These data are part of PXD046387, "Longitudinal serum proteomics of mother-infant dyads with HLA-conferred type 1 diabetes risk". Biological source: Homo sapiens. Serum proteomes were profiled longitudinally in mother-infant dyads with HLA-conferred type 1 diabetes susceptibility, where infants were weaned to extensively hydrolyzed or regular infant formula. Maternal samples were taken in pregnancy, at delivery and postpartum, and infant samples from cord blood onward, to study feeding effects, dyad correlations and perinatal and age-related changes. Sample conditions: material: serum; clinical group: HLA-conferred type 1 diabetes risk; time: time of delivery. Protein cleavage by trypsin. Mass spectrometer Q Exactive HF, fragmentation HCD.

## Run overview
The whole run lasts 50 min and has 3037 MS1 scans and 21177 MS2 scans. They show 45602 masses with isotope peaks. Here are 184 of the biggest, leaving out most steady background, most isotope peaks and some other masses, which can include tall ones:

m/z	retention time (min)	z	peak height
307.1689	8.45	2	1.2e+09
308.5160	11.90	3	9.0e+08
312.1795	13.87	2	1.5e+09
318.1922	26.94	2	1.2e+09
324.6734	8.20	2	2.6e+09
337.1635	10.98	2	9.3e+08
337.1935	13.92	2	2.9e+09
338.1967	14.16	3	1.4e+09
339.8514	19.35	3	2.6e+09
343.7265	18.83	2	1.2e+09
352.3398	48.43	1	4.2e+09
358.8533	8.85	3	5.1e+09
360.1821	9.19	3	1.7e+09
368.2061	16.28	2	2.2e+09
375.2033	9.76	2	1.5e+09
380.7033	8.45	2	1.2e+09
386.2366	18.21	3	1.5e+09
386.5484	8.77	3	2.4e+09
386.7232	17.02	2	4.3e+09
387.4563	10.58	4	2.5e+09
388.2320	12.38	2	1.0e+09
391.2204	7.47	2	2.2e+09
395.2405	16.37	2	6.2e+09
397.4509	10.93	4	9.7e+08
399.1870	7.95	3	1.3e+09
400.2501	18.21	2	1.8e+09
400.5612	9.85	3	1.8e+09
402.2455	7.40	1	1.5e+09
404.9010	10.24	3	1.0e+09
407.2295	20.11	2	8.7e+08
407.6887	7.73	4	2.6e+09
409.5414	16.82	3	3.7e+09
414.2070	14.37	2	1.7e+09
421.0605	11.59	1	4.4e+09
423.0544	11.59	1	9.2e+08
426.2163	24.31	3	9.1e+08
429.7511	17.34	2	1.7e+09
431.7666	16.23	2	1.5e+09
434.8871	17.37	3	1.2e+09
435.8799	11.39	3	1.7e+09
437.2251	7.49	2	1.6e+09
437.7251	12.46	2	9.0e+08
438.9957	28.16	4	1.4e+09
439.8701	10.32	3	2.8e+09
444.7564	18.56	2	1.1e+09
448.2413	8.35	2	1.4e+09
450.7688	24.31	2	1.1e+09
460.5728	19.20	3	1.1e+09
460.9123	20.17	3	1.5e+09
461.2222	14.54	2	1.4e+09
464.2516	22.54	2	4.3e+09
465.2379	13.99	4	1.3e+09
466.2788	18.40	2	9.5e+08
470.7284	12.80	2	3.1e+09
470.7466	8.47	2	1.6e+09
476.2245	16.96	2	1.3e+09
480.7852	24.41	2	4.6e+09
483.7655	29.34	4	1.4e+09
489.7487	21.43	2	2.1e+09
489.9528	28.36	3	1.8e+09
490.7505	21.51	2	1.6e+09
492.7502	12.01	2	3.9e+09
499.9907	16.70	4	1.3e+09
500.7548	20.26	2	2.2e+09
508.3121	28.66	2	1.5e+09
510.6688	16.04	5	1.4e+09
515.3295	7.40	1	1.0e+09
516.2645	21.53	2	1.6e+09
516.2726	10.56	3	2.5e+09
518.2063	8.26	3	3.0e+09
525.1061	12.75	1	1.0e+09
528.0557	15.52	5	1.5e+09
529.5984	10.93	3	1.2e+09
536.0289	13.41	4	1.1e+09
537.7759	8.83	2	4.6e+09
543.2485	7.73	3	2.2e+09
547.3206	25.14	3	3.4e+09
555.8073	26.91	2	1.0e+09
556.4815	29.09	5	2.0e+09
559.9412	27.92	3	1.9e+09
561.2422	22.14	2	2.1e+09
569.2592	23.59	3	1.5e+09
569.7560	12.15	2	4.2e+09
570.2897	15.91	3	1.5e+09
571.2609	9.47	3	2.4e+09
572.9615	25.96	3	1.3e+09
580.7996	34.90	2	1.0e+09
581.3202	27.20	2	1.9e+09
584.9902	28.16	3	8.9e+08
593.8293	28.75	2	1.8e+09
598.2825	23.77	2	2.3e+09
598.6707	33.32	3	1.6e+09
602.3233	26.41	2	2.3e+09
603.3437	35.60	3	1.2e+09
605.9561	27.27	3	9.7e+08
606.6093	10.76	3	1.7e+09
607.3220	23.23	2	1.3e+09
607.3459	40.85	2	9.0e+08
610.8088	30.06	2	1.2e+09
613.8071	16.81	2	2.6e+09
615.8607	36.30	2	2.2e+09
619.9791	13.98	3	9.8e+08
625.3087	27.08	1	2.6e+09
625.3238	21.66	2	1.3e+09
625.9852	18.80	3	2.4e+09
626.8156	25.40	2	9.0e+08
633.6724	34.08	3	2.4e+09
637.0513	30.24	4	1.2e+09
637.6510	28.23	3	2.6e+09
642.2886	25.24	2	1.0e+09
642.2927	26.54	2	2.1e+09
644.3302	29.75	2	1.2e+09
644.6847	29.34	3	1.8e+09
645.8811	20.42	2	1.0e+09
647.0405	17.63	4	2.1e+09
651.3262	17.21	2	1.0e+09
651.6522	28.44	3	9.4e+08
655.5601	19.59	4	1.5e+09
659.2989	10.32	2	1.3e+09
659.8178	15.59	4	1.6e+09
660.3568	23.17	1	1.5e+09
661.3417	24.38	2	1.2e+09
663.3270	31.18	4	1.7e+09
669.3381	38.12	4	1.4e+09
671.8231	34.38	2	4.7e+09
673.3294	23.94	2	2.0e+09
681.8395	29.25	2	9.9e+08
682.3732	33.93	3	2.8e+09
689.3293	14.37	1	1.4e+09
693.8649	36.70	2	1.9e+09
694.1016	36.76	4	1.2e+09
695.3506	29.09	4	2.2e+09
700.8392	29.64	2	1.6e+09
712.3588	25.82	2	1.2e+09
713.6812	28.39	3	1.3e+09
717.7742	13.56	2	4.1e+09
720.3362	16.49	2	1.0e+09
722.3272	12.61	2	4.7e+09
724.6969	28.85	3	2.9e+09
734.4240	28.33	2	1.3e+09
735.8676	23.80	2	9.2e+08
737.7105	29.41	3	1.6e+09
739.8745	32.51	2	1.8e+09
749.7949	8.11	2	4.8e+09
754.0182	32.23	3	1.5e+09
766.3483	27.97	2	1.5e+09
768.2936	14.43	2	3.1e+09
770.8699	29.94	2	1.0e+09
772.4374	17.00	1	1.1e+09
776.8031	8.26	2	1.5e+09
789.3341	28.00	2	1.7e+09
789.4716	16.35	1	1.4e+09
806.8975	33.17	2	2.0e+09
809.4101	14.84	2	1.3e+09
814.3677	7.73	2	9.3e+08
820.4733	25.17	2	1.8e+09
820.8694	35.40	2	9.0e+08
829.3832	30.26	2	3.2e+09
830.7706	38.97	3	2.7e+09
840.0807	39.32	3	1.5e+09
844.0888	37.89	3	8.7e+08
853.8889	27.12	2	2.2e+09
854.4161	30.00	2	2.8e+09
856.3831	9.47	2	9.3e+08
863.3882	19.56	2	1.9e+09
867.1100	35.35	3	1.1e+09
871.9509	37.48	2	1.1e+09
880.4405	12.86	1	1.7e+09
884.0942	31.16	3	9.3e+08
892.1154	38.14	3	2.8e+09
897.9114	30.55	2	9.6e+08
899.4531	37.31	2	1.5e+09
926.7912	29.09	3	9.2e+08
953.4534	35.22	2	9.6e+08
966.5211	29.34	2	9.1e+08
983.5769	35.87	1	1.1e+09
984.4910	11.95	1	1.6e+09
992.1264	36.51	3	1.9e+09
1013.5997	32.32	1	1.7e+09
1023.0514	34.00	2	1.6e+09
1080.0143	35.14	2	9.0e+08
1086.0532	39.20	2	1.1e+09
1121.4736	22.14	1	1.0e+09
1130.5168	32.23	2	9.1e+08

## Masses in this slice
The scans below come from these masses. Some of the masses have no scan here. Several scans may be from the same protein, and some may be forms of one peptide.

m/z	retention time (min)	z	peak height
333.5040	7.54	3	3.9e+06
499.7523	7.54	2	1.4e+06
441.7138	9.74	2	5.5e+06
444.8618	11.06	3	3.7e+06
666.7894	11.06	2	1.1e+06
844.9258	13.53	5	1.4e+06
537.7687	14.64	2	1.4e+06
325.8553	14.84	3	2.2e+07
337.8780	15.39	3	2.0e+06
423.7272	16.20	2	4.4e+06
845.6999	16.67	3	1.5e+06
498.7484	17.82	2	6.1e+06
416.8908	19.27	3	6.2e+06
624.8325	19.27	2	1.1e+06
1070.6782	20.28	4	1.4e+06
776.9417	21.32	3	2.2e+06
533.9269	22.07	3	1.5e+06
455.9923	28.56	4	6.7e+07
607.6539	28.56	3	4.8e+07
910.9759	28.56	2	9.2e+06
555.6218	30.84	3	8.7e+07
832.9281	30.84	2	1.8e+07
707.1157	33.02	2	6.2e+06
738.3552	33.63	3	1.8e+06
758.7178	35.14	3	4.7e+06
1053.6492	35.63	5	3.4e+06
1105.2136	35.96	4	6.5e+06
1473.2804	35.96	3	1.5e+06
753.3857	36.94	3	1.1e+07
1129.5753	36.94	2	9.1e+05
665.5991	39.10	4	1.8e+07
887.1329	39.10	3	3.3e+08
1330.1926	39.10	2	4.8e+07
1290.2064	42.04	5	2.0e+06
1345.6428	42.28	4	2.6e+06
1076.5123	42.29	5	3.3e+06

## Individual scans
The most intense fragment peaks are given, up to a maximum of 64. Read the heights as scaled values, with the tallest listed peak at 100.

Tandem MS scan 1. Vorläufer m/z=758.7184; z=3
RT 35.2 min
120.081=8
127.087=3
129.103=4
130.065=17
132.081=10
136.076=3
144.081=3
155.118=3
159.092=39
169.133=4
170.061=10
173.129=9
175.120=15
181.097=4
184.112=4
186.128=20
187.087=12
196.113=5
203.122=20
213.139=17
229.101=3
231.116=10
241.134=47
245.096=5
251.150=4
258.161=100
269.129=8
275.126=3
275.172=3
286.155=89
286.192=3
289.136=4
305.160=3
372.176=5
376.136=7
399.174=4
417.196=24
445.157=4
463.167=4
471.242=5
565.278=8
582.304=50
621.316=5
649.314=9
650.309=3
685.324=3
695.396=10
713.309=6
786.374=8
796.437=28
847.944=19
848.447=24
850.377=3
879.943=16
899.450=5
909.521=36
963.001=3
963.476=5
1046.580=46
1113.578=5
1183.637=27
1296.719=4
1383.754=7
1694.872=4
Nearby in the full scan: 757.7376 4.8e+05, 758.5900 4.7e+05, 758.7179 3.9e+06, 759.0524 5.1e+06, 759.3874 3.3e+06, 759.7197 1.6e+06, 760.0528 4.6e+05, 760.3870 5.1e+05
Ion assignments:
ion	m/z
y1	175.120
y4	582.304
y6	796.437
y7	909.521
y8	1046.580
y9	1183.637
y10	1296.719
y11	1383.754
y14++	879.943
b2	286.155
b3	417.196
y2-NH3	305.160
y4-NH3	565.278
y14-CH4SO++	847.944
a2	258.161
int VM-CO	203.122
int VM	231.116
int PM[Oxidation]	245.096
int LH	251.150
int HH	275.126
int PM[Oxidation]M	376.136
int PM[Oxidation]MS	463.167
int PM[Oxidation]MSLH	713.309
immonium F	120.081
immonium Y	136.076
immonium W	159.092
y14-CH4SO++ iso1	848.447
Putative peptide: WVMVPM[Oxidation]MSLHHLTIPYFR
Reliability: leaning
Lower-ranked matches: WVMVPMM[Oxidation]SLHHLTIPYFR (doubtful)
The peaks do not settle the modification site.
From: Alpha-1-antichymotrypsin (SERPINA3, P01011)

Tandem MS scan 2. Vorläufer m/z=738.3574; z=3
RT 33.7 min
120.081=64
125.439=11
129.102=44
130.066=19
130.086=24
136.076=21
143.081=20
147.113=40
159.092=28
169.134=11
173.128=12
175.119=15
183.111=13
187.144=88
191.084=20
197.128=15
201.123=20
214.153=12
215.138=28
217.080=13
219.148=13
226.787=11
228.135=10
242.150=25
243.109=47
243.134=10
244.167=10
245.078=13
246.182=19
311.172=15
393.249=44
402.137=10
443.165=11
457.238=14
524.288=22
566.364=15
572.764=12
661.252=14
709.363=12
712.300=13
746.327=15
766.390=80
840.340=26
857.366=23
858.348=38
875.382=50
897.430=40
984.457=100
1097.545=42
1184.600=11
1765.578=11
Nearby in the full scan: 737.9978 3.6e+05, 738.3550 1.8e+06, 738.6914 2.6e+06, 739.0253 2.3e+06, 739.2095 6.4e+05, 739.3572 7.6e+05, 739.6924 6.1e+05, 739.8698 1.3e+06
Ion assignments:
ion	m/z
y1	147.113
y2	246.182
y3	393.249
y3++	197.128
y4	524.288
y6	709.363
y7	766.390
y8	897.430
y9	984.457
y10	1097.545
b2	215.138
b4	457.238
b7	746.327
b8	875.382
y1-H2O	129.102
y1-NH3	130.086
b3-H2O	311.172
b8-H2O	857.366
b8-NH3	858.348
a2	187.144
int LS-CO	173.128
int LS-H2O	183.111
int LS	201.123
int LQ-CO	214.153
int DE-CO	217.080
int LN	228.135
int LQ	242.150
int NQ	243.109
int EL	243.134
int DE	245.078
immonium F	120.081
Putative peptide: TLNQSSDELQLSMGNAMFVK
Reliability: confident
Lower-ranked matches: nothing close
From: Alpha-1-antichymotrypsin (SERPINA3, P01011)

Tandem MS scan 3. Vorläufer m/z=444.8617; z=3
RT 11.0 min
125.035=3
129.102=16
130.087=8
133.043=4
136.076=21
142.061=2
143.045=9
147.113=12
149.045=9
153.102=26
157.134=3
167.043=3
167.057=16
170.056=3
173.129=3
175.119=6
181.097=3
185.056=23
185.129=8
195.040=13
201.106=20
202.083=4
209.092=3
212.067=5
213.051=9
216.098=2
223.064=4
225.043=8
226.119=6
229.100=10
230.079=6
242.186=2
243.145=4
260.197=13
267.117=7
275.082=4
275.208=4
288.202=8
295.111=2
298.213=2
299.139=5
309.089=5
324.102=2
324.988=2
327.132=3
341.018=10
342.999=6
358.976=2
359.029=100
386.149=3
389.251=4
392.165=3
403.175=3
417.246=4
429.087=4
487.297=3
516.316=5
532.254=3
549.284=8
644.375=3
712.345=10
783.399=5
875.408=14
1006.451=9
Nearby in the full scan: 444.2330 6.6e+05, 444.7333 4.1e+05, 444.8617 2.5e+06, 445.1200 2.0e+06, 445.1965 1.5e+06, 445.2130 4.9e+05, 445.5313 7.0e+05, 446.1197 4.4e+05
Ion assignments:
ion	m/z
y1	147.113
y2	275.208
y3	389.251
y4	549.284
y5	712.345
y6	875.408
y7	1006.451
b2	230.079
b3	327.132
y1-H2O	129.102
y1-NH3	130.087
y4-NH3	532.254
b2-H2O	212.067
b2-NH3	213.051
a2	202.083
a3	299.139
int PMY	392.165
int C[Carbamidomethyl]NK	403.175
immonium C(cam)	133.043
immonium Y	136.076
Putative peptide: DNPMYYC[Carbamidomethyl]NKK
Reliability: confident
Lower-ranked matches: nothing close
From: Attractin (ATRN, O75882)

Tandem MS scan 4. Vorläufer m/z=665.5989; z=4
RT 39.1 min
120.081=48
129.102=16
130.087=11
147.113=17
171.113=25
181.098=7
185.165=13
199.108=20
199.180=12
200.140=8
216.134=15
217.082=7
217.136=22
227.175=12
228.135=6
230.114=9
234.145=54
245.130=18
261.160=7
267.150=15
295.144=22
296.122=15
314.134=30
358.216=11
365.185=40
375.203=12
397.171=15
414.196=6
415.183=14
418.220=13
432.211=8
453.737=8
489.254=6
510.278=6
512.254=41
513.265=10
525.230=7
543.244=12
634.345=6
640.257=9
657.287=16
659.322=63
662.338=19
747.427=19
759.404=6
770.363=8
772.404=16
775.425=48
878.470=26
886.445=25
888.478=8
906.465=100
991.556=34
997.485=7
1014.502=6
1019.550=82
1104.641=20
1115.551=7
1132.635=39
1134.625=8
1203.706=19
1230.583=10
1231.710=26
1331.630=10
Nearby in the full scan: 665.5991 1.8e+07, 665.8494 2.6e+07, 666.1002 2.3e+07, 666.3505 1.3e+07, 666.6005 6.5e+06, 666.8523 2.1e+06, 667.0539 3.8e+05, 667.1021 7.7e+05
Ion assignments:
ion	m/z
y1	147.113
y2	234.145
y3	365.185
y4	512.254
y5	659.322
y6	772.404
y7	886.445
y8	1014.502
y9	1115.551
y10	1230.583
y11	1331.630
b3	418.220
b5	662.338
b6	775.425
b7	906.465
b7++	453.737
b8	1019.550
b8++	510.278
b9	1132.635
b10	1231.710
y1-H2O	129.102
y1-NH3	130.087
y2-H2O	216.134
y8-NH3	997.485
b15-H2O++	878.470
a5	634.345
a6	747.427
a8	991.556
a9	1104.641
a10	1203.706
int PT-CO	171.113
int PT-H2O	181.098
int PT	199.108
int II-CO	199.180
int NI-CO	200.140
int TD	217.082
int II	227.175
int NI	228.135
int TQ	230.114
int PF	245.130
int FL	261.160
int FF-CO	267.150
int FF	295.144
int PTD-H2O	296.122
int PTD	314.134
int PFL	358.216
int NIF	375.203
int PTDT	415.183
int PFLM	489.254
int PTDTQ	543.244
int PTDTQN	657.287
immonium F	120.081
Putative peptide: FNRPFLMIIVPTDTQNIFFMSK
Reliability: confident
Lower-ranked matches: nothing close
From: Alpha-1-antichymotrypsin (SERPINA3, P01011)

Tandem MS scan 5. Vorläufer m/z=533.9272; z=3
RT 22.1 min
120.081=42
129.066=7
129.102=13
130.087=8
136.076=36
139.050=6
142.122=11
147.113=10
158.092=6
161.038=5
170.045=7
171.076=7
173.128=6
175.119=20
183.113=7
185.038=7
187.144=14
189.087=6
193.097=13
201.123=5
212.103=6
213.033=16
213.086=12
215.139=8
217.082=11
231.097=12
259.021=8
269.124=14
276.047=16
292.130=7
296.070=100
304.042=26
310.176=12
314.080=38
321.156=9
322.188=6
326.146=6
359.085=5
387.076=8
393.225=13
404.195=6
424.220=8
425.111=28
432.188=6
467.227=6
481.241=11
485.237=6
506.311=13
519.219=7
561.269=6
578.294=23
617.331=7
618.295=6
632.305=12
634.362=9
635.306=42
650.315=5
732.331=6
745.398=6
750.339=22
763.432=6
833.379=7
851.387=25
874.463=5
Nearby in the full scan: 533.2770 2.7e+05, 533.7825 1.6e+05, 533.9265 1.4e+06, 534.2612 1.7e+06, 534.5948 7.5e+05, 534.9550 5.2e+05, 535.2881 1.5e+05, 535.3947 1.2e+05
Ion assignments:
ion	m/z
y1	147.113
y2	310.176
y3	424.220
y4	481.241
y5	578.294
y7	750.339
y8	851.387
b2	215.139
b7	650.315
y1-H2O	129.102
y1-NH3	130.087
y5-NH3	561.269
y7-H2O	732.331
y8-H2O	833.379
b6-H2O	485.237
b7-H2O	632.305
a2	187.144
int GPG	212.103
int PGN	269.124
int SGF	292.130
int GPGN	326.146
int PGNY	432.188
immonium F	120.081
immonium Y	136.076
Putative peptide: LTGSSGFVTDGPGNYK
Reliability: confident
Lower-ranked matches: nothing close
From: Attractin (ATRN, O75882)

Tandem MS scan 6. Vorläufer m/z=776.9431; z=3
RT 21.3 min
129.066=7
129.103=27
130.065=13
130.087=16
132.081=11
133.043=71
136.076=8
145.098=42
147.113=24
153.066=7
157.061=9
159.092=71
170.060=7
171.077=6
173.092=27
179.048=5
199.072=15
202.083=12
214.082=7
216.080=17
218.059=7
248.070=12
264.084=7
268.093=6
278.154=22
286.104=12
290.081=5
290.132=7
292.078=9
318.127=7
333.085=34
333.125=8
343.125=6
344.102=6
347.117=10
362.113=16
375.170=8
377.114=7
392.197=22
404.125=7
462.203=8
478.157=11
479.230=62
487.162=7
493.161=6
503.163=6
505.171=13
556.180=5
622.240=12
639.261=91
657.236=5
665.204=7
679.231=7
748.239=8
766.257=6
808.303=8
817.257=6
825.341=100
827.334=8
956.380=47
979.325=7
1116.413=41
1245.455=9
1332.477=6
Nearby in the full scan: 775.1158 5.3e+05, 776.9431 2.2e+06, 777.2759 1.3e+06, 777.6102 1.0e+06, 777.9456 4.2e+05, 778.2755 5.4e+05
Ion assignments:
ion	m/z
y1	147.113
y2	278.154
y3	392.197
y4	479.230
y5	639.261
y6	825.341
y7	956.380
y8	1116.413
y9	1245.455
y10	1332.477
b2	173.092
b3	333.125
b5	505.171
b6	665.204
b7	766.257
y1-H2O	129.103
y1-NH3	130.087
y3-NH3	375.170
y4-NH3	462.203
y5-NH3	622.240
b5-H2O	487.162
b7-H2O	748.239
b10-H2O	979.325
a2	145.098
int SN	202.083
int C[Carbamidomethyl]G	218.059
int C[Carbamidomethyl]S	248.070
int C[Carbamidomethyl]M-CO	264.084
int EC[Carbamidomethyl]	290.081
int MW-CO	290.132
int C[Carbamidomethyl]M	292.078
int MW	318.127
int C[Carbamidomethyl]GD	333.085
int C[Carbamidomethyl]SN-H2O	344.102
int WC[Carbamidomethyl]	347.117
int C[Carbamidomethyl]SN	362.113
int DC[Carbamidomethyl]T	377.114
int AC[Carbamidomethyl]GD	404.125
int C[Carbamidomethyl]MW	478.157
immonium C(cam)	133.043
immonium W	159.092
Putative peptide: TAC[Carbamidomethyl]GDC[Carbamidomethyl]TSGSSEC[Carbamidomethyl]MWC[Carbamidomethyl]SNMK
Reliability: confident
Lower-ranked matches: nothing close
From: Attractin (ATRN, O75882)

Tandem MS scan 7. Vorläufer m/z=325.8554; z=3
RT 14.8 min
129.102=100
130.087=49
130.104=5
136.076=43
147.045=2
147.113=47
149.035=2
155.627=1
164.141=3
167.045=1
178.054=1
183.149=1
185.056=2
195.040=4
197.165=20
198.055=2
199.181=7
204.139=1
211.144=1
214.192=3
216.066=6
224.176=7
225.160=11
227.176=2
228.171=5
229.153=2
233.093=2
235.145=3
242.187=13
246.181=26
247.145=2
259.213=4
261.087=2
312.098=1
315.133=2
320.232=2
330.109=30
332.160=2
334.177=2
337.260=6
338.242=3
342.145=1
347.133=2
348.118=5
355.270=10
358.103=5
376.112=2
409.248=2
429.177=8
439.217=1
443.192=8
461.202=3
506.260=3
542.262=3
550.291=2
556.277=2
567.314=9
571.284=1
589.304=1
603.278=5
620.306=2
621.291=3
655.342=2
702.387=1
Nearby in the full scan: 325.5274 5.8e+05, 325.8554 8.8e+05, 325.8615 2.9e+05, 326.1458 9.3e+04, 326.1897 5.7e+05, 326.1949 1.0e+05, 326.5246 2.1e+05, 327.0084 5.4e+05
Ion assignments:
ion	m/z
y1	147.113
y2	246.181
y3	409.248
y5	621.291
b2	242.187
b3	355.270
b5	567.314
y1-H2O	129.102
y1-NH3	130.087
y2-H2O	228.171
y2-NH3	229.153
y4-H2O	506.260
y5-H2O	603.278
b2-H2O	224.176
b2-NH3	225.160
b3-H2O	337.260
b3-NH3	338.242
b5-NH3	550.291
a2	214.192
int LI-CO	199.181
int LI	227.176
int N[Ammonia-loss]DY	376.112
int LIN[Ammonia-loss]D	439.217
immonium Y	136.076
y1-H2O iso1	130.104
Putative peptide: KLIN[Ammonia-loss]DYVK
Reliability: leaning
Lower-ranked matches: nothing close
From: Alpha-1-antichymotrypsin (SERPINA3, P01011), if the peptide is right

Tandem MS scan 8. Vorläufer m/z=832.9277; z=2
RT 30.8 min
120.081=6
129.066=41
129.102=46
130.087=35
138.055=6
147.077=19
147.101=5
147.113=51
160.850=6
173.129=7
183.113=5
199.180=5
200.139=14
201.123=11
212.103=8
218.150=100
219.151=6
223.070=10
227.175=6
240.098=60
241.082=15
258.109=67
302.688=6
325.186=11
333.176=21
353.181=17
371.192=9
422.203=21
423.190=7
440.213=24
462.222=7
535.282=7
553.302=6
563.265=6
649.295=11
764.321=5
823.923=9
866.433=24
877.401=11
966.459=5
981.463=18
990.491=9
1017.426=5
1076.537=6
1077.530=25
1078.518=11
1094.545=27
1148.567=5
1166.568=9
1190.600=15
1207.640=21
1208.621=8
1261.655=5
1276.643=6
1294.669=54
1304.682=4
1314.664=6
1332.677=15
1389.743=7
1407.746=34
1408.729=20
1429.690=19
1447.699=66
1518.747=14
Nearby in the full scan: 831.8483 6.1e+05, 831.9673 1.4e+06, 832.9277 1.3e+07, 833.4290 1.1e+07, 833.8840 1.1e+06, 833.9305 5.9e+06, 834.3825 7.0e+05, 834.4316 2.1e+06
Ion assignments:
ion	m/z
y1	147.113
y2	218.150
y3	333.176
y4	462.222
y5	563.265
y7	866.433
y8	981.463
y9	1094.545
y10	1207.640
y11	1294.669
y12	1407.746
b2	258.109
b3	371.192
b11	1332.677
b12	1447.699
b13	1518.747
y1-H2O	129.102
y1-NH3	130.087
y2-H2O	200.139
y2-NH3	201.123
y9-H2O	1076.537
y9-NH3	1077.530
y10-NH3	1190.600
y11-H2O	1276.643
y12-H2O	1389.743
b2-H2O	240.098
b2-NH3	241.082
b3-H2O	353.181
b4-H2O	440.213
b5-H2O	553.302
b11-H2O	1314.664
b12-H2O	1429.690
a11	1304.682
precursor-H2O++	823.923
int LL-CO	199.180
int LL	227.175
immonium F	120.081
y2 iso1	219.151
Putative peptide: EQLSLLDRFTEDAK
Reliability: confident
Lower-ranked matches: nothing close
From: Alpha-1-antichymotrypsin (SERPINA3, P01011)

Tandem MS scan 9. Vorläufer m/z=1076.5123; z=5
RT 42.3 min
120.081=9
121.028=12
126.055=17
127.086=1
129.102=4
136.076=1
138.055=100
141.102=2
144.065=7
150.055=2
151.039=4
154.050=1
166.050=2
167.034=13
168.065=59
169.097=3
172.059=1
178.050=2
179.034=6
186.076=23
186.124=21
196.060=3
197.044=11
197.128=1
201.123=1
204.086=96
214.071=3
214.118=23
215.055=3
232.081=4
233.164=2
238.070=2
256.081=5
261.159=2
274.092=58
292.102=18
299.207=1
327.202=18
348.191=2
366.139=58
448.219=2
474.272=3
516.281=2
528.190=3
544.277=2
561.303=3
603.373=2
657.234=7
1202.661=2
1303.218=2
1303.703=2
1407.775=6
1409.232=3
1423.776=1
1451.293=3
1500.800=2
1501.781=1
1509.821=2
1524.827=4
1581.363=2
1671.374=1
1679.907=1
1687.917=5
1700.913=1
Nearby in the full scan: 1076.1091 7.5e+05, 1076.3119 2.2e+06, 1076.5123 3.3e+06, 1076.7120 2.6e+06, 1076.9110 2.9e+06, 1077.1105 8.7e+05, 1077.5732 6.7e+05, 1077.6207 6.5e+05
Ion assignments: no assignments
Putative peptide: none found

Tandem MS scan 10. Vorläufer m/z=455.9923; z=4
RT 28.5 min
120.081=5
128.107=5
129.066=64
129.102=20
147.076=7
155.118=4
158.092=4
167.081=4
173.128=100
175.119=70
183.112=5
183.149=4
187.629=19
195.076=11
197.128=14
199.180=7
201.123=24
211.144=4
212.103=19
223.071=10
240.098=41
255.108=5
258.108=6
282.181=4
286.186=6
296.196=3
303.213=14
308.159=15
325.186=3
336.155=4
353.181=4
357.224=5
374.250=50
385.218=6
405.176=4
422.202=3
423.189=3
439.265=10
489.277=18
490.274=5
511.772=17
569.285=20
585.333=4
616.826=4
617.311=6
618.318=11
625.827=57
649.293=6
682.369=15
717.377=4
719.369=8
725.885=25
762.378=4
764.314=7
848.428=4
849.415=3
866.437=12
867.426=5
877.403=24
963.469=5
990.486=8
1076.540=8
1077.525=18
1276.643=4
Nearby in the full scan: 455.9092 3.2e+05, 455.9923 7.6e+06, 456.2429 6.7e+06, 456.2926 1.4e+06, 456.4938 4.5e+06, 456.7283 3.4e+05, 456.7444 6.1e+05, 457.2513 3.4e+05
Against scan 8, this peptide measures about 156.10 Da heavier. Shared peaks include that scan's b2. Moved by the same mass: scan 8's y1 to 303.213 (y2 here), y2 to 374.250 (y3 here), y3 to 489.277 (y4 here), y4 to 618.318 (y5 here), y5 to 719.369 (y6 here).
Ion assignments:
ion	m/z
y1	175.119
y2	303.213
y3	374.250
y3++	187.629
y4	489.277
y5	618.318
y6	719.369
y7	866.437
y8++	511.772
y9++	569.285
y10++	625.827
y11++	682.369
y12++	725.885
b2	258.108
y1-NH3	158.092
y2-NH3	286.186
y3-NH3	357.224
y7-H2O	848.428
y7-NH3	849.415
y10-H2O++	616.826
y10-NH3++	617.311
y12-NH3++	717.377
b2-H2O	240.098
b3-H2O	353.181
int LS-CO	173.128
int LS-H2O	183.112
int LS	201.123
int LDR	385.218
immonium F	120.081
Putative peptide: EQLSLLDRFTEDAKR
Reliability: confident
Lower-ranked matches: nothing close
From: Alpha-1-antichymotrypsin (SERPINA3, P01011)

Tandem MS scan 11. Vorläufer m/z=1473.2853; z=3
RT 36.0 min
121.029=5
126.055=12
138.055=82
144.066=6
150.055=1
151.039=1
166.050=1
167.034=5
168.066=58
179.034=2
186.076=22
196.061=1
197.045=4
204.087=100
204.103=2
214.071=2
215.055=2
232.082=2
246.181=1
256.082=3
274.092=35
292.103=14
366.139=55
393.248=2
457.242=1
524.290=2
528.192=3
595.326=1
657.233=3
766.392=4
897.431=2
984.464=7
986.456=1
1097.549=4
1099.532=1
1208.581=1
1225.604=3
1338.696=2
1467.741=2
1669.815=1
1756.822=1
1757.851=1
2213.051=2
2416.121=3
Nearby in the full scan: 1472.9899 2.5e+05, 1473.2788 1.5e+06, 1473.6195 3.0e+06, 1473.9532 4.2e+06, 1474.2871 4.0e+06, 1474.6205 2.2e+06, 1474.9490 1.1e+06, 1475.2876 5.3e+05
Ion assignments:
ion	m/z
y2	246.181
y3	393.248
y4	524.290
y5	595.326
y7	766.392
y8	897.431
y9	984.464
y10	1097.549
y11	1225.604
y12	1338.696
y13	1467.741
y15	1669.815
y16	1756.822
b4	457.242
y11-NH3	1208.581
HexNAc fragment	138.055
HexNAc fragment	144.066
HexNAc-2H2O	168.066
HexNAc-H2O	186.076
HexNAc	204.087
NeuAc-H2O	274.092
NeuAc	292.103
HexHexNAc	366.139
Hex2HexNAc	528.192
HexHexNAcNeuAc	657.233
Y0	2213.051
Y1	2416.121
Putative peptide: TLN[Glycan:HexNAc4Hex5NeuAc2]QSSDELQLSMGNAMFVK
Reliability: fairly confident
Lower-ranked matches: nothing close
From: Alpha-1-antichymotrypsin (SERPINA3, P01011)

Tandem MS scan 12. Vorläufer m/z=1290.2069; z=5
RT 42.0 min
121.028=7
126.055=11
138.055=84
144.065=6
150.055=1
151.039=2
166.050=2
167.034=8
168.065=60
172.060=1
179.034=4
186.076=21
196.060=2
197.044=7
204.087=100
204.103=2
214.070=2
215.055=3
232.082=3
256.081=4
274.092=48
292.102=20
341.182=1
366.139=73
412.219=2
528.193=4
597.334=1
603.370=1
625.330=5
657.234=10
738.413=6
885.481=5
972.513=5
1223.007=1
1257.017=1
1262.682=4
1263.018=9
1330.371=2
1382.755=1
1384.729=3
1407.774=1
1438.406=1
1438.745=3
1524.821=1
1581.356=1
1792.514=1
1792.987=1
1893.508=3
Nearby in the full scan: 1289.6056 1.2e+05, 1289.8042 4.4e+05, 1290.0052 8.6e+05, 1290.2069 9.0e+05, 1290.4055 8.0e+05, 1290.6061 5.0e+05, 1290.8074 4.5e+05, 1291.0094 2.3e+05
Ion assignments:
ion	m/z
y5	603.370
b4	412.219
b6	625.330
b7	738.413
b8	885.481
b9	972.513
b13	1382.755
a6	597.334
HexNAc fragment	138.055
HexNAc fragment	144.065
HexNAc-2H2O	168.065
HexNAc-H2O	186.076
HexNAc	204.087
HexHexNAc	366.139
Hex2HexNAc	528.193
Y1+++	1262.682
Y2+++	1330.371
Y4+++	1438.406
int PDK	341.182
Y1+++ iso1	1263.018
Y4+++ iso1	1438.745
Putative peptide: APDKNVIFSPLSISTALAFLSLGAHNTTLTEILK with an N-glycan of about 2864 Da, composition not settled
Reliability: fairly confident
Lower-ranked matches: nothing close
From: Alpha-1-antichymotrypsin (SERPINA3, P01011)

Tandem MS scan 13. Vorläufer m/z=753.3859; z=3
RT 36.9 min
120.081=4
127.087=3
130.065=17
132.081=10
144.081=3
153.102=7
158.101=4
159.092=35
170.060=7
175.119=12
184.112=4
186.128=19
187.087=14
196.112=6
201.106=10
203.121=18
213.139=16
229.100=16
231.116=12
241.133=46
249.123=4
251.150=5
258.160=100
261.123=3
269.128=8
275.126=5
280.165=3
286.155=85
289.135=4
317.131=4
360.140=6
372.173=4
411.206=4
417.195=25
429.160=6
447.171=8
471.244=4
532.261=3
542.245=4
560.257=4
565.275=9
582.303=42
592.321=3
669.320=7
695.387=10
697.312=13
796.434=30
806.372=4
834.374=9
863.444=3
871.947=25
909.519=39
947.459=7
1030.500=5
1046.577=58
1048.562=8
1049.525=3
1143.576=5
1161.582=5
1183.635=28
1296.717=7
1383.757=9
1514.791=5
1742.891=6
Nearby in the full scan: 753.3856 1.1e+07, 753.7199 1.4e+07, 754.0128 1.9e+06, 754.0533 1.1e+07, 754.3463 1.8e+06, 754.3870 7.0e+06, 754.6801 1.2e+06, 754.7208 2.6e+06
Ion assignments:
ion	m/z
y1	175.119
y4	582.303
y5	695.387
y6	796.434
y7	909.519
y8	1046.577
y9	1183.635
y9++	592.321
y10	1296.717
y11	1383.757
y12	1514.791
y14	1742.891
y14++	871.947
b2	286.155
b3	417.195
y4-NH3	565.275
a2	258.160
int PM-CO	201.106
int VM-CO	203.121
int PM	229.100
int VM	231.116
int LH	251.150
int PY	261.123
int HH	275.126
int PMM	360.140
int PMMS	447.171
int PMMSL	560.257
int PMMSLH	697.312
immonium F	120.081
immonium W	159.092
Putative peptide: WVMVPMMSLHHLTIPYFR
Reliability: confident
Lower-ranked matches: nothing close
From: Alpha-1-antichymotrypsin (SERPINA3, P01011)

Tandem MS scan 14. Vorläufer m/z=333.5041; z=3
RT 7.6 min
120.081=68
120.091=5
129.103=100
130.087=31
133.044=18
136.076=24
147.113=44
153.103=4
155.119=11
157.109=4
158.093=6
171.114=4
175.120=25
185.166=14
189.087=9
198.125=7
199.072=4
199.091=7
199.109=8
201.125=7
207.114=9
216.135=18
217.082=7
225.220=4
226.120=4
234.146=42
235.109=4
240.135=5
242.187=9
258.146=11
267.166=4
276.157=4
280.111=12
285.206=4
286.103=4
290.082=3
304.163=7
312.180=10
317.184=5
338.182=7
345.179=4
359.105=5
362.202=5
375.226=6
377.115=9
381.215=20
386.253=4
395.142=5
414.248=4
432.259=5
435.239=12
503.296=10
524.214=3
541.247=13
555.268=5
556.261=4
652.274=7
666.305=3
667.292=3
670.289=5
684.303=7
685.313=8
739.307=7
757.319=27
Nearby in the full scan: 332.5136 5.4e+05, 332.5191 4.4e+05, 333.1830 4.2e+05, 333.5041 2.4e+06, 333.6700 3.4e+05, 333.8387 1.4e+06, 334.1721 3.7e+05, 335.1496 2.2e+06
Ion assignments:
ion	m/z
y1	147.113
y2	234.146
y3	381.215
y4	541.247
y5	670.289
y6	757.319
b2	242.187
y1-H2O	129.103
y1-NH3	130.087
y2-H2O	216.135
y4-NH3	524.214
y5-H2O	652.274
y6-H2O	739.307
int KSE	345.179
int SEC[Carbamidomethyl]-H2O	359.105
int SEC[Carbamidomethyl]	377.115
int C[Carbamidomethyl]FS	395.142
immonium F	120.081
immonium C(cam)	133.044
Putative peptide: LKSEC[Carbamidomethyl]FSK
Reliability: confident
Lower-ranked matches: nothing close
From: Attractin (ATRN, O75882)

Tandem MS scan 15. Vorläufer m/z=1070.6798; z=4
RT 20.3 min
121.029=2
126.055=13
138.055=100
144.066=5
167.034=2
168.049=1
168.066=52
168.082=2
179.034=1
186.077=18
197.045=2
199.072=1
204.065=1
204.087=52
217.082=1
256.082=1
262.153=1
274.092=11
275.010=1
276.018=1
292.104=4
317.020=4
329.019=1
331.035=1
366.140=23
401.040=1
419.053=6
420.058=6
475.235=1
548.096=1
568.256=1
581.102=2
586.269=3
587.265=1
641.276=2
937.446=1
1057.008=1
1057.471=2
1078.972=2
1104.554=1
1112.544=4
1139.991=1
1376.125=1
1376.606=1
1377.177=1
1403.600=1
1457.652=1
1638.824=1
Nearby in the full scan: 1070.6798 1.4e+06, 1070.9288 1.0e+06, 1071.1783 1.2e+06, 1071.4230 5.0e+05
Ion assignments: no assignments
Putative peptide: no peptide assigned

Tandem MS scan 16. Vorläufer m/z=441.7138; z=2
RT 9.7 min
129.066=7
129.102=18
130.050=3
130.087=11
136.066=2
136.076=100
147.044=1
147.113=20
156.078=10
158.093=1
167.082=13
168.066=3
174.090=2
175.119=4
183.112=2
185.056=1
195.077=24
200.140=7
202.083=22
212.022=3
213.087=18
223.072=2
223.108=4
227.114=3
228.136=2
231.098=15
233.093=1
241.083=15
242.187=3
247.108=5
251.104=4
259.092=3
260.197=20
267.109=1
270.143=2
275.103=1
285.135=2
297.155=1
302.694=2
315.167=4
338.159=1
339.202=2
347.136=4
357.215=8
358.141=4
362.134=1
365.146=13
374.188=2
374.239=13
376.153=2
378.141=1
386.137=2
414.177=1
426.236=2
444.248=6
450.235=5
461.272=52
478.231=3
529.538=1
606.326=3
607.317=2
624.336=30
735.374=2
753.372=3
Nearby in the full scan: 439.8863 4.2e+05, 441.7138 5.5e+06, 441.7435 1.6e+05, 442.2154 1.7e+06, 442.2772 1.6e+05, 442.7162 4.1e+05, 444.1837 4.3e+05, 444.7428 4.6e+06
Ion assignments:
ion	m/z
y1	147.113
y2	260.197
y3	374.239
y4	461.272
y5	624.336
y6	753.372
b2	259.092
y1-H2O	129.102
y1-NH3	130.087
y2-H2O	242.187
y3-NH3	357.215
y4-NH3	444.248
y5-H2O	606.326
y6-H2O	735.374
b2-H2O	241.083
a2	231.098
int NL-CO	200.140
int SN	202.083
int YS-CO	223.108
int NL	228.136
int YS-H2O	233.093
int YS	251.104
int SNL-H2O	297.155
int SNL	315.167
int YSN-H2O	347.136
int YSN	365.146
int YSNL	478.231
immonium Y	136.076
Putative peptide: EEYSNLK
Reliability: confident
Lower-ranked matches: nothing close
From: Attractin (ATRN, O75882)

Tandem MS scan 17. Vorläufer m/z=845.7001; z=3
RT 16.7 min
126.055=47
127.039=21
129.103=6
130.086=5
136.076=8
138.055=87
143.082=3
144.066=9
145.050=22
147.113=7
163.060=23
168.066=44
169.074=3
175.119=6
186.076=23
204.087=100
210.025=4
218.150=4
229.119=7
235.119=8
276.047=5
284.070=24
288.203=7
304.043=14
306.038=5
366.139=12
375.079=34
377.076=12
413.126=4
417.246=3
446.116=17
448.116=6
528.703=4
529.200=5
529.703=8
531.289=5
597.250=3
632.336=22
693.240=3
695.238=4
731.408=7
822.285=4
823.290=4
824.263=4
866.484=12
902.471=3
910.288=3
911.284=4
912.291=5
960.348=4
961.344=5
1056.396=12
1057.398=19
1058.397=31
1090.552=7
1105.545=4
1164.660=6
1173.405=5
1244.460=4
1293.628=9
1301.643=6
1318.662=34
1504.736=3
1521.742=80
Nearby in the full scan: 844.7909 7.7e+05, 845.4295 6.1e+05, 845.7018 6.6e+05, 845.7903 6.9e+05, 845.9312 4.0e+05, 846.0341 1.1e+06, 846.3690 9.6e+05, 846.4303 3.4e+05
Ion assignments:
ion	m/z
y1	175.119
y2	288.203
y3	417.246
y4	531.289
y5	632.336
y6	731.408
y8	902.471
y10	1090.552
b2	229.119
HexNAc fragment	138.055
HexNAc fragment	144.066
HexNAc-2H2O	168.066
HexNAc-H2O	186.076
HexNAc	204.087
HexHexNAc	366.139
Y0	1318.662
Y1	1521.742
Putative peptide: IDSTGN[Glycan:HexNAc2Hex5]VTNELR
Reliability: fairly confident
Lower-ranked matches: nothing close
From: Attractin (ATRN, O75882)

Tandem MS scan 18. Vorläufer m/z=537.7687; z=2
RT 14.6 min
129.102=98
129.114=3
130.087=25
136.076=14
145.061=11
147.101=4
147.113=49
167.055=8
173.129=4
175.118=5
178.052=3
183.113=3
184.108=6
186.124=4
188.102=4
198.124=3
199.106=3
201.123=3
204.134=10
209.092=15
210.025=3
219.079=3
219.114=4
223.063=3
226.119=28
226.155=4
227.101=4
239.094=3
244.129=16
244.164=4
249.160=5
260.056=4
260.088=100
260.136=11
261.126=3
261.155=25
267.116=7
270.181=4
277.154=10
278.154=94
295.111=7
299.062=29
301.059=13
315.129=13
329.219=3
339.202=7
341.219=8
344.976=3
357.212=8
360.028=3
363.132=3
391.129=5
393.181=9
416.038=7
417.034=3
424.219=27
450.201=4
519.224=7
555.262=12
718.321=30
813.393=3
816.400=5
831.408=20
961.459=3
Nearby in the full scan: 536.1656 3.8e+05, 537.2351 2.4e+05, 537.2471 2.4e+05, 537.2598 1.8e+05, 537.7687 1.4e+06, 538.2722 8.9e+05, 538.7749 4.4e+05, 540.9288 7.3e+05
Ion assignments:
ion	m/z
y1	147.113
y2	204.134
y3	261.155
y4	424.219
y5	555.262
y6	718.321
y7	831.408
b2	244.129
b3	357.212
y1-H2O	129.102
y1-NH3	130.087
y2-H2O	186.124
b2-H2O	226.119
b2-NH3	227.101
b3-H2O	339.202
a3	329.219
immonium Y	136.076
Putative peptide: DKIYMYGGK
Reliability: confident
Lower-ranked matches: nothing close
From: Attractin (ATRN, O75882)

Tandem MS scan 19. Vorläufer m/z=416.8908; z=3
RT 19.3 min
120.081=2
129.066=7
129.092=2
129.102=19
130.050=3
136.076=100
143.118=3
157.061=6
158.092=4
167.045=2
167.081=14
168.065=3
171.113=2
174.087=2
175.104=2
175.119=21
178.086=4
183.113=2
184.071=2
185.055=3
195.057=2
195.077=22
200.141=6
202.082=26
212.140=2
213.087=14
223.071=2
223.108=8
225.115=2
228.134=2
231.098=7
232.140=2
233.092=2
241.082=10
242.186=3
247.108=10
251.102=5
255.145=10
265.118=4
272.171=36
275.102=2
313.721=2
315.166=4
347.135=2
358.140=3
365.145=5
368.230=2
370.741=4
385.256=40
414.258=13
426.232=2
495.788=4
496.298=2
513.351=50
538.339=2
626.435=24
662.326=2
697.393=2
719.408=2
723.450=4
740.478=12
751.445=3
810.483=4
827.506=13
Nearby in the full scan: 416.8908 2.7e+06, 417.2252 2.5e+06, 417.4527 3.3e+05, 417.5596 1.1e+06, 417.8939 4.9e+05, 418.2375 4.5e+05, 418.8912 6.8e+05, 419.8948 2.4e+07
Compared with scan 16, this peptide measures about 366.24 Da heavier. Moved by the same mass: scan 16's y1 to 513.351 (y4 here), y2 to 626.435 (y5 here), y3 to 740.478 (y6 here), y4 to 827.506 (y7 here).
Ion assignments:
ion	m/z
y1	175.119
y2	272.171
y3	385.256
y4	513.351
y5	626.435
y5++	313.721
y6	740.478
y6++	370.741
y7	827.506
y7++	414.258
y8++	495.788
y1-NH3	158.092
y2-NH3	255.145
y3-NH3	368.230
y6-NH3	723.450
y7-NH3	810.483
b2-H2O	241.082
a2	231.098
int SN-CO	174.087
int SN-H2O	184.071
int NL-CO	200.141
int SN	202.082
int YS-CO	223.108
int NL	228.134
int YS-H2O	233.092
int LK	242.186
int YS	251.102
int SNL	315.166
int YSN-H2O	347.135
int YSN	365.145
immonium Y	136.076
Putative peptide: EEYSNLKLPR
Reliability: confident
Lower-ranked matches: nothing close
From: Attractin (ATRN, O75882)

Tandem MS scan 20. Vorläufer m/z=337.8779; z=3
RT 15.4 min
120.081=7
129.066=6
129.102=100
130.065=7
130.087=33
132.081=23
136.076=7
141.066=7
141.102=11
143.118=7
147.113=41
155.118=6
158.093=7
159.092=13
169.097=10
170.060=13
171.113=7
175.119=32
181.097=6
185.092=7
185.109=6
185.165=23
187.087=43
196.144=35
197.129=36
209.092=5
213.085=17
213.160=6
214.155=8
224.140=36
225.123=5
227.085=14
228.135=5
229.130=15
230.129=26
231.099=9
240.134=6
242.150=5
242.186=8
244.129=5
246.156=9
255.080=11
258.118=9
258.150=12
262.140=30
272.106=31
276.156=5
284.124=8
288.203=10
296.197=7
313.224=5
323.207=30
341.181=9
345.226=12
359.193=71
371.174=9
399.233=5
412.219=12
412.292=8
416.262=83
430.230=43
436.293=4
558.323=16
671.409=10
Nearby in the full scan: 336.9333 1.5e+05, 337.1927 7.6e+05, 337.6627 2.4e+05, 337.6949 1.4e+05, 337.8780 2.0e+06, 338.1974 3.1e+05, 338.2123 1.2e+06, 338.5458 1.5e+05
Ion assignments:
ion	m/z
y1	147.113
y2	262.140
y3	359.193
y4	430.230
y5	558.323
y6	671.409
b2	242.150
y1-H2O	129.102
y1-NH3	130.087
y2-H2O	244.129
y3-H2O	341.181
y4-H2O	412.219
b2-H2O	224.140
b2-NH3	225.123
b3-H2O	323.207
b4-H2O	436.293
a2	214.155
a3	313.224
int APD	284.124
int VLKA	412.292
Putative peptide: QLVLKAPDK
Reliability: confident
Lower-ranked matches: nothing close
From: Alpha-1-antichymotrypsin (SERPINA3, P01011)

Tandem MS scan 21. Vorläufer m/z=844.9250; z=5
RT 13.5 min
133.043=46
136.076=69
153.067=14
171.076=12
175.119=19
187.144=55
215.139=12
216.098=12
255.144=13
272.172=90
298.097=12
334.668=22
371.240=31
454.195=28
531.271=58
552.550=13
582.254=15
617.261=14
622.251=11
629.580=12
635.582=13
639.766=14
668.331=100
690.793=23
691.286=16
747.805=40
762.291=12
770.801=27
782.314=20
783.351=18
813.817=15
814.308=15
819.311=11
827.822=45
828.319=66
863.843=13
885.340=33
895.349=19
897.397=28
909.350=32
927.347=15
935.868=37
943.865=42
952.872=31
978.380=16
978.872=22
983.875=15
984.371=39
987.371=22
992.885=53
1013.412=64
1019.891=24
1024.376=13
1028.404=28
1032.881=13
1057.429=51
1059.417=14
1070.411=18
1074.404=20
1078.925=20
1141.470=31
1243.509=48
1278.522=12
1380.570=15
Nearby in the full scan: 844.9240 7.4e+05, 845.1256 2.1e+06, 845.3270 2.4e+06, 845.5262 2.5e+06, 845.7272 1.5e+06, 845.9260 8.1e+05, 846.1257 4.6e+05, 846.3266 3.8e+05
Ion assignments:
ion	m/z
y1	175.119
y2	272.172
y3	371.240
y4	531.271
y5	668.331
y5++	334.668
y6	783.351
y7	897.397
y8	1057.429
y9	1243.509
y10	1380.570
y10++	690.793
y11++	770.801
y12++	828.319
y12+++	552.550
y13++	885.340
y14++	935.868
y15++	992.885
y16++	1028.404
y17++	1078.925
b2	215.139
b5	582.254
b8	1013.412
b9	1141.470
b10	1278.522
b10++	639.766
b12++	747.805
b13++	827.822
b14++	909.350
b15++	952.872
b15+++	635.582
b16++	1032.881
y2-NH3	255.144
y11-NH3++	762.291
y14-NH3++	927.347
y15-H2O++	983.875
y15-NH3++	984.371
y16-NH3++	1019.891
y17-NH3++	1070.411
b13-NH3++	819.311
b15-H2O++	943.865
b16-NH3++	1024.376
b17-H2O++	1074.404
a2	187.144
int NT	216.098
int C[Carbamidomethyl]H	298.097
immonium C(cam)	133.043
immonium Y	136.076
Putative peptide: TLDHDRC[Carbamidomethyl]DQHTDC[Carbamidomethyl]YSC[Carbamidomethyl]TANTNDC[Carbamidomethyl]HWC[Carbamidomethyl]NDHC[Carbamidomethyl]VPR
Reliability: confident
Lower-ranked matches: nothing close
From: Attractin (ATRN, O75882)

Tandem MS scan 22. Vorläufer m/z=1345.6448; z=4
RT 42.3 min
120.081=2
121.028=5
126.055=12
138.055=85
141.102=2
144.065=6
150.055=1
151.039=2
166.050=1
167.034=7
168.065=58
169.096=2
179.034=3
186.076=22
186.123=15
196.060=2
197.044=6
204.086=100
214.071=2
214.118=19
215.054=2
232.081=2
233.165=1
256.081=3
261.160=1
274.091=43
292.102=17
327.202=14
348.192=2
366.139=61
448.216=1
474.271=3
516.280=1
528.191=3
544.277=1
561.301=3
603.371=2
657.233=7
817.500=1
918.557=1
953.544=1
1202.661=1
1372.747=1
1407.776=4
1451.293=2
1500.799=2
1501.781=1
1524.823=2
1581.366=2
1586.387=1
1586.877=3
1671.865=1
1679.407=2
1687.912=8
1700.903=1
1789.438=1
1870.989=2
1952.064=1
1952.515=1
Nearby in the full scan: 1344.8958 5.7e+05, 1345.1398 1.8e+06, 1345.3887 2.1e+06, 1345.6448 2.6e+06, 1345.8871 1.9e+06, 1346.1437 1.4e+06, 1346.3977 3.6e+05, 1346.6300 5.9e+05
Ion assignments:
ion	m/z
y5	603.371
y7	817.500
y8	918.557
b2	214.118
b3	327.202
b4	474.271
b5	561.301
b5-NH3	544.277
b9-H2O	953.544
a2	186.123
HexNAc fragment	138.055
HexNAc fragment	144.065
HexNAc-2H2O	168.065
HexNAc-H2O	186.076
HexNAc	204.086
NeuAc-H2O	274.091
NeuAc	292.102
HexHexNAc	366.139
Hex2HexNAc	528.191
HexHexNAcNeuAc	657.233
Y0++	1586.387
Y1++	1687.912
int IF-CO	233.165
int IF	261.160
int IFS	348.192
immonium F	120.081
Y0++ iso1	1586.877
Putative peptide: NVIFSPLSISTALAFLSLGAHNTTLTEILK with an N-glycan of about 2206 Da, composition not settled, taking the precursor as the M+2 isotope peak
Reliability: fairly confident
Lower-ranked matches: nothing close
From: Alpha-1-antichymotrypsin (SERPINA3, P01011)

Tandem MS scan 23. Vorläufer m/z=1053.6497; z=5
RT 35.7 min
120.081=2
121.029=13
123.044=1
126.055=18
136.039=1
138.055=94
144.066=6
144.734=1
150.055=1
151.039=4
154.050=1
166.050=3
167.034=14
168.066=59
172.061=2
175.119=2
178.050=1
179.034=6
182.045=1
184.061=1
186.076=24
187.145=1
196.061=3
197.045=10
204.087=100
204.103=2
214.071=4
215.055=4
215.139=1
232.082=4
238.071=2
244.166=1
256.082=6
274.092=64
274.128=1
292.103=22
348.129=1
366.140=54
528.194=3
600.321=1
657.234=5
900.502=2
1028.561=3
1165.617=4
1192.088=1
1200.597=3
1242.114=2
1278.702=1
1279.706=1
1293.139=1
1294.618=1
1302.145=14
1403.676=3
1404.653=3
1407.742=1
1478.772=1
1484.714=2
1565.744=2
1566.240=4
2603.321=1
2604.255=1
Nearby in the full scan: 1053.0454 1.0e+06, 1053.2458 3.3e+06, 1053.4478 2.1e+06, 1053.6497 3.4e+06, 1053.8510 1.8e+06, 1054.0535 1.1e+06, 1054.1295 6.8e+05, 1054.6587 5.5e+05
Ion assignments:
ion	m/z
y1	175.119
y7	900.502
y8	1028.561
y9	1165.617
y10	1278.702
y11	1407.742
y12	1478.772
HexNAc fragment	138.055
HexNAc fragment	144.066
HexNAc-2H2O	168.066
HexNAc-H2O	186.076
HexNAc	204.087
HexHexNAc	366.140
Hex2HexNAc	528.194
Y0++	1200.597
Y1++	1302.145
Y2++	1403.676
Y3++	1484.714
int LT-CO	187.145
int LT	215.139
immonium F	120.081
y10 iso1	1279.706
Putative peptide: FNLTETSEAEIHQSFQHLLR with an N-glycan of about 2864 Da, composition not settled
Reliability: fairly confident
Lower-ranked matches: nothing close
From: Alpha-1-antichymotrypsin (SERPINA3, P01011)

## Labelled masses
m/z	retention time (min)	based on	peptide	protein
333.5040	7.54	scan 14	LKSEC[Carbamidomethyl]FSK	ATRN
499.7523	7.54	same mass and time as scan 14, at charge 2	LKSEC[Carbamidomethyl]FSK	ATRN
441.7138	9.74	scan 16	EEYSNLK	ATRN
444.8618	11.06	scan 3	DNPMYYC[Carbamidomethyl]NKK	ATRN
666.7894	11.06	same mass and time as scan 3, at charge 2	DNPMYYC[Carbamidomethyl]NKK	ATRN
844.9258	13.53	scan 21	TLDHDRC[Carbamidomethyl]DQHTDC[Carbamidomethyl]YSC[Carbamidomethyl]TANTNDC[Carbamidomethyl]HWC[Carbamidomethyl]NDHC[Carbamidomethyl]VPR	ATRN
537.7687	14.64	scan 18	DKIYMYGGK	ATRN
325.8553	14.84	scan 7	KLIN[Ammonia-loss]DYVK (uncertain)	SERPINA3, if the peptide is right
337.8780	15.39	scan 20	QLVLKAPDK	SERPINA3
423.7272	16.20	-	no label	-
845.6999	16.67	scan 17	IDSTGN[Glycan:HexNAc2Hex5]VTNELR	ATRN
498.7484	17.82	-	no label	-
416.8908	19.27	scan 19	EEYSNLKLPR	ATRN
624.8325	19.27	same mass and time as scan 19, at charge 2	EEYSNLKLPR	ATRN
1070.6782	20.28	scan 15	no label	-
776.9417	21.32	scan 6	TAC[Carbamidomethyl]GDC[Carbamidomethyl]TSGSSEC[Carbamidomethyl]MWC[Carbamidomethyl]SNMK	ATRN
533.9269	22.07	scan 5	LTGSSGFVTDGPGNYK	ATRN
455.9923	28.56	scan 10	EQLSLLDRFTEDAKR	SERPINA3
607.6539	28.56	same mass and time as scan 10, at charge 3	EQLSLLDRFTEDAKR	SERPINA3
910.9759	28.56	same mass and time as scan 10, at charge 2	EQLSLLDRFTEDAKR	SERPINA3
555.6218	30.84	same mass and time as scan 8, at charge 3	EQLSLLDRFTEDAK	SERPINA3
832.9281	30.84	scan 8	EQLSLLDRFTEDAK	SERPINA3
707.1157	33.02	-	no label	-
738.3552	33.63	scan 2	TLNQSSDELQLSMGNAMFVK	SERPINA3
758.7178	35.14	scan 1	WVMVPM[Oxidation]MSLHHLTIPYFR (site uncertain)	SERPINA3
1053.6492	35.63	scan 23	FNLTETSEAEIHQSFQHLLR carrying about 2864 Da of N-glycan of unsettled composition	SERPINA3
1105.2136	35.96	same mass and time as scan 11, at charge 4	TLN[Glycan:HexNAc4Hex5NeuAc2]QSSDELQLSMGNAMFVK	SERPINA3
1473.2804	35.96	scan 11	TLN[Glycan:HexNAc4Hex5NeuAc2]QSSDELQLSMGNAMFVK	SERPINA3
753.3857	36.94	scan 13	WVMVPMMSLHHLTIPYFR	SERPINA3
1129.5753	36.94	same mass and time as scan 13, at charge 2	WVMVPMMSLHHLTIPYFR	SERPINA3
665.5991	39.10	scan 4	FNRPFLMIIVPTDTQNIFFMSK	SERPINA3
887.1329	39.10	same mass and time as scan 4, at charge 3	FNRPFLMIIVPTDTQNIFFMSK	SERPINA3
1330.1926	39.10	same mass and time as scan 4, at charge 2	FNRPFLMIIVPTDTQNIFFMSK	SERPINA3
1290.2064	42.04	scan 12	APDKNVIFSPLSISTALAFLSLGAHNTTLTEILK plus an N-glycan near 2864 Da; its composition is open	SERPINA3
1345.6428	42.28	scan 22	NVIFSPLSISTALAFLSLGAHNTTLTEILK with an N-glycan of about 2206 Da, composition not settled, taking the precursor as the M+2 isotope peak	SERPINA3
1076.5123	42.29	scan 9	no label	-

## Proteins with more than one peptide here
- Scans 1, 2, 4, 8, 10, 11, 12, 13, 20, 22 and 23: 9 peptides of Alpha-1-antichymotrypsin (SERPINA3, P01011). These scans cover residues 63-101, 105-159, 238-255 and 395-416 of its 423 residues. Scan 7 may belong here too.
- Scans 3, 5, 6, 14, 16, 17, 18, 19 and 21: 9 peptides of Attractin (ATRN, O75882). These scans cover residues 138-153, 332-341, 402-422, 689-696, 698-730, 750-759 and 937-956 of its 1429 residues.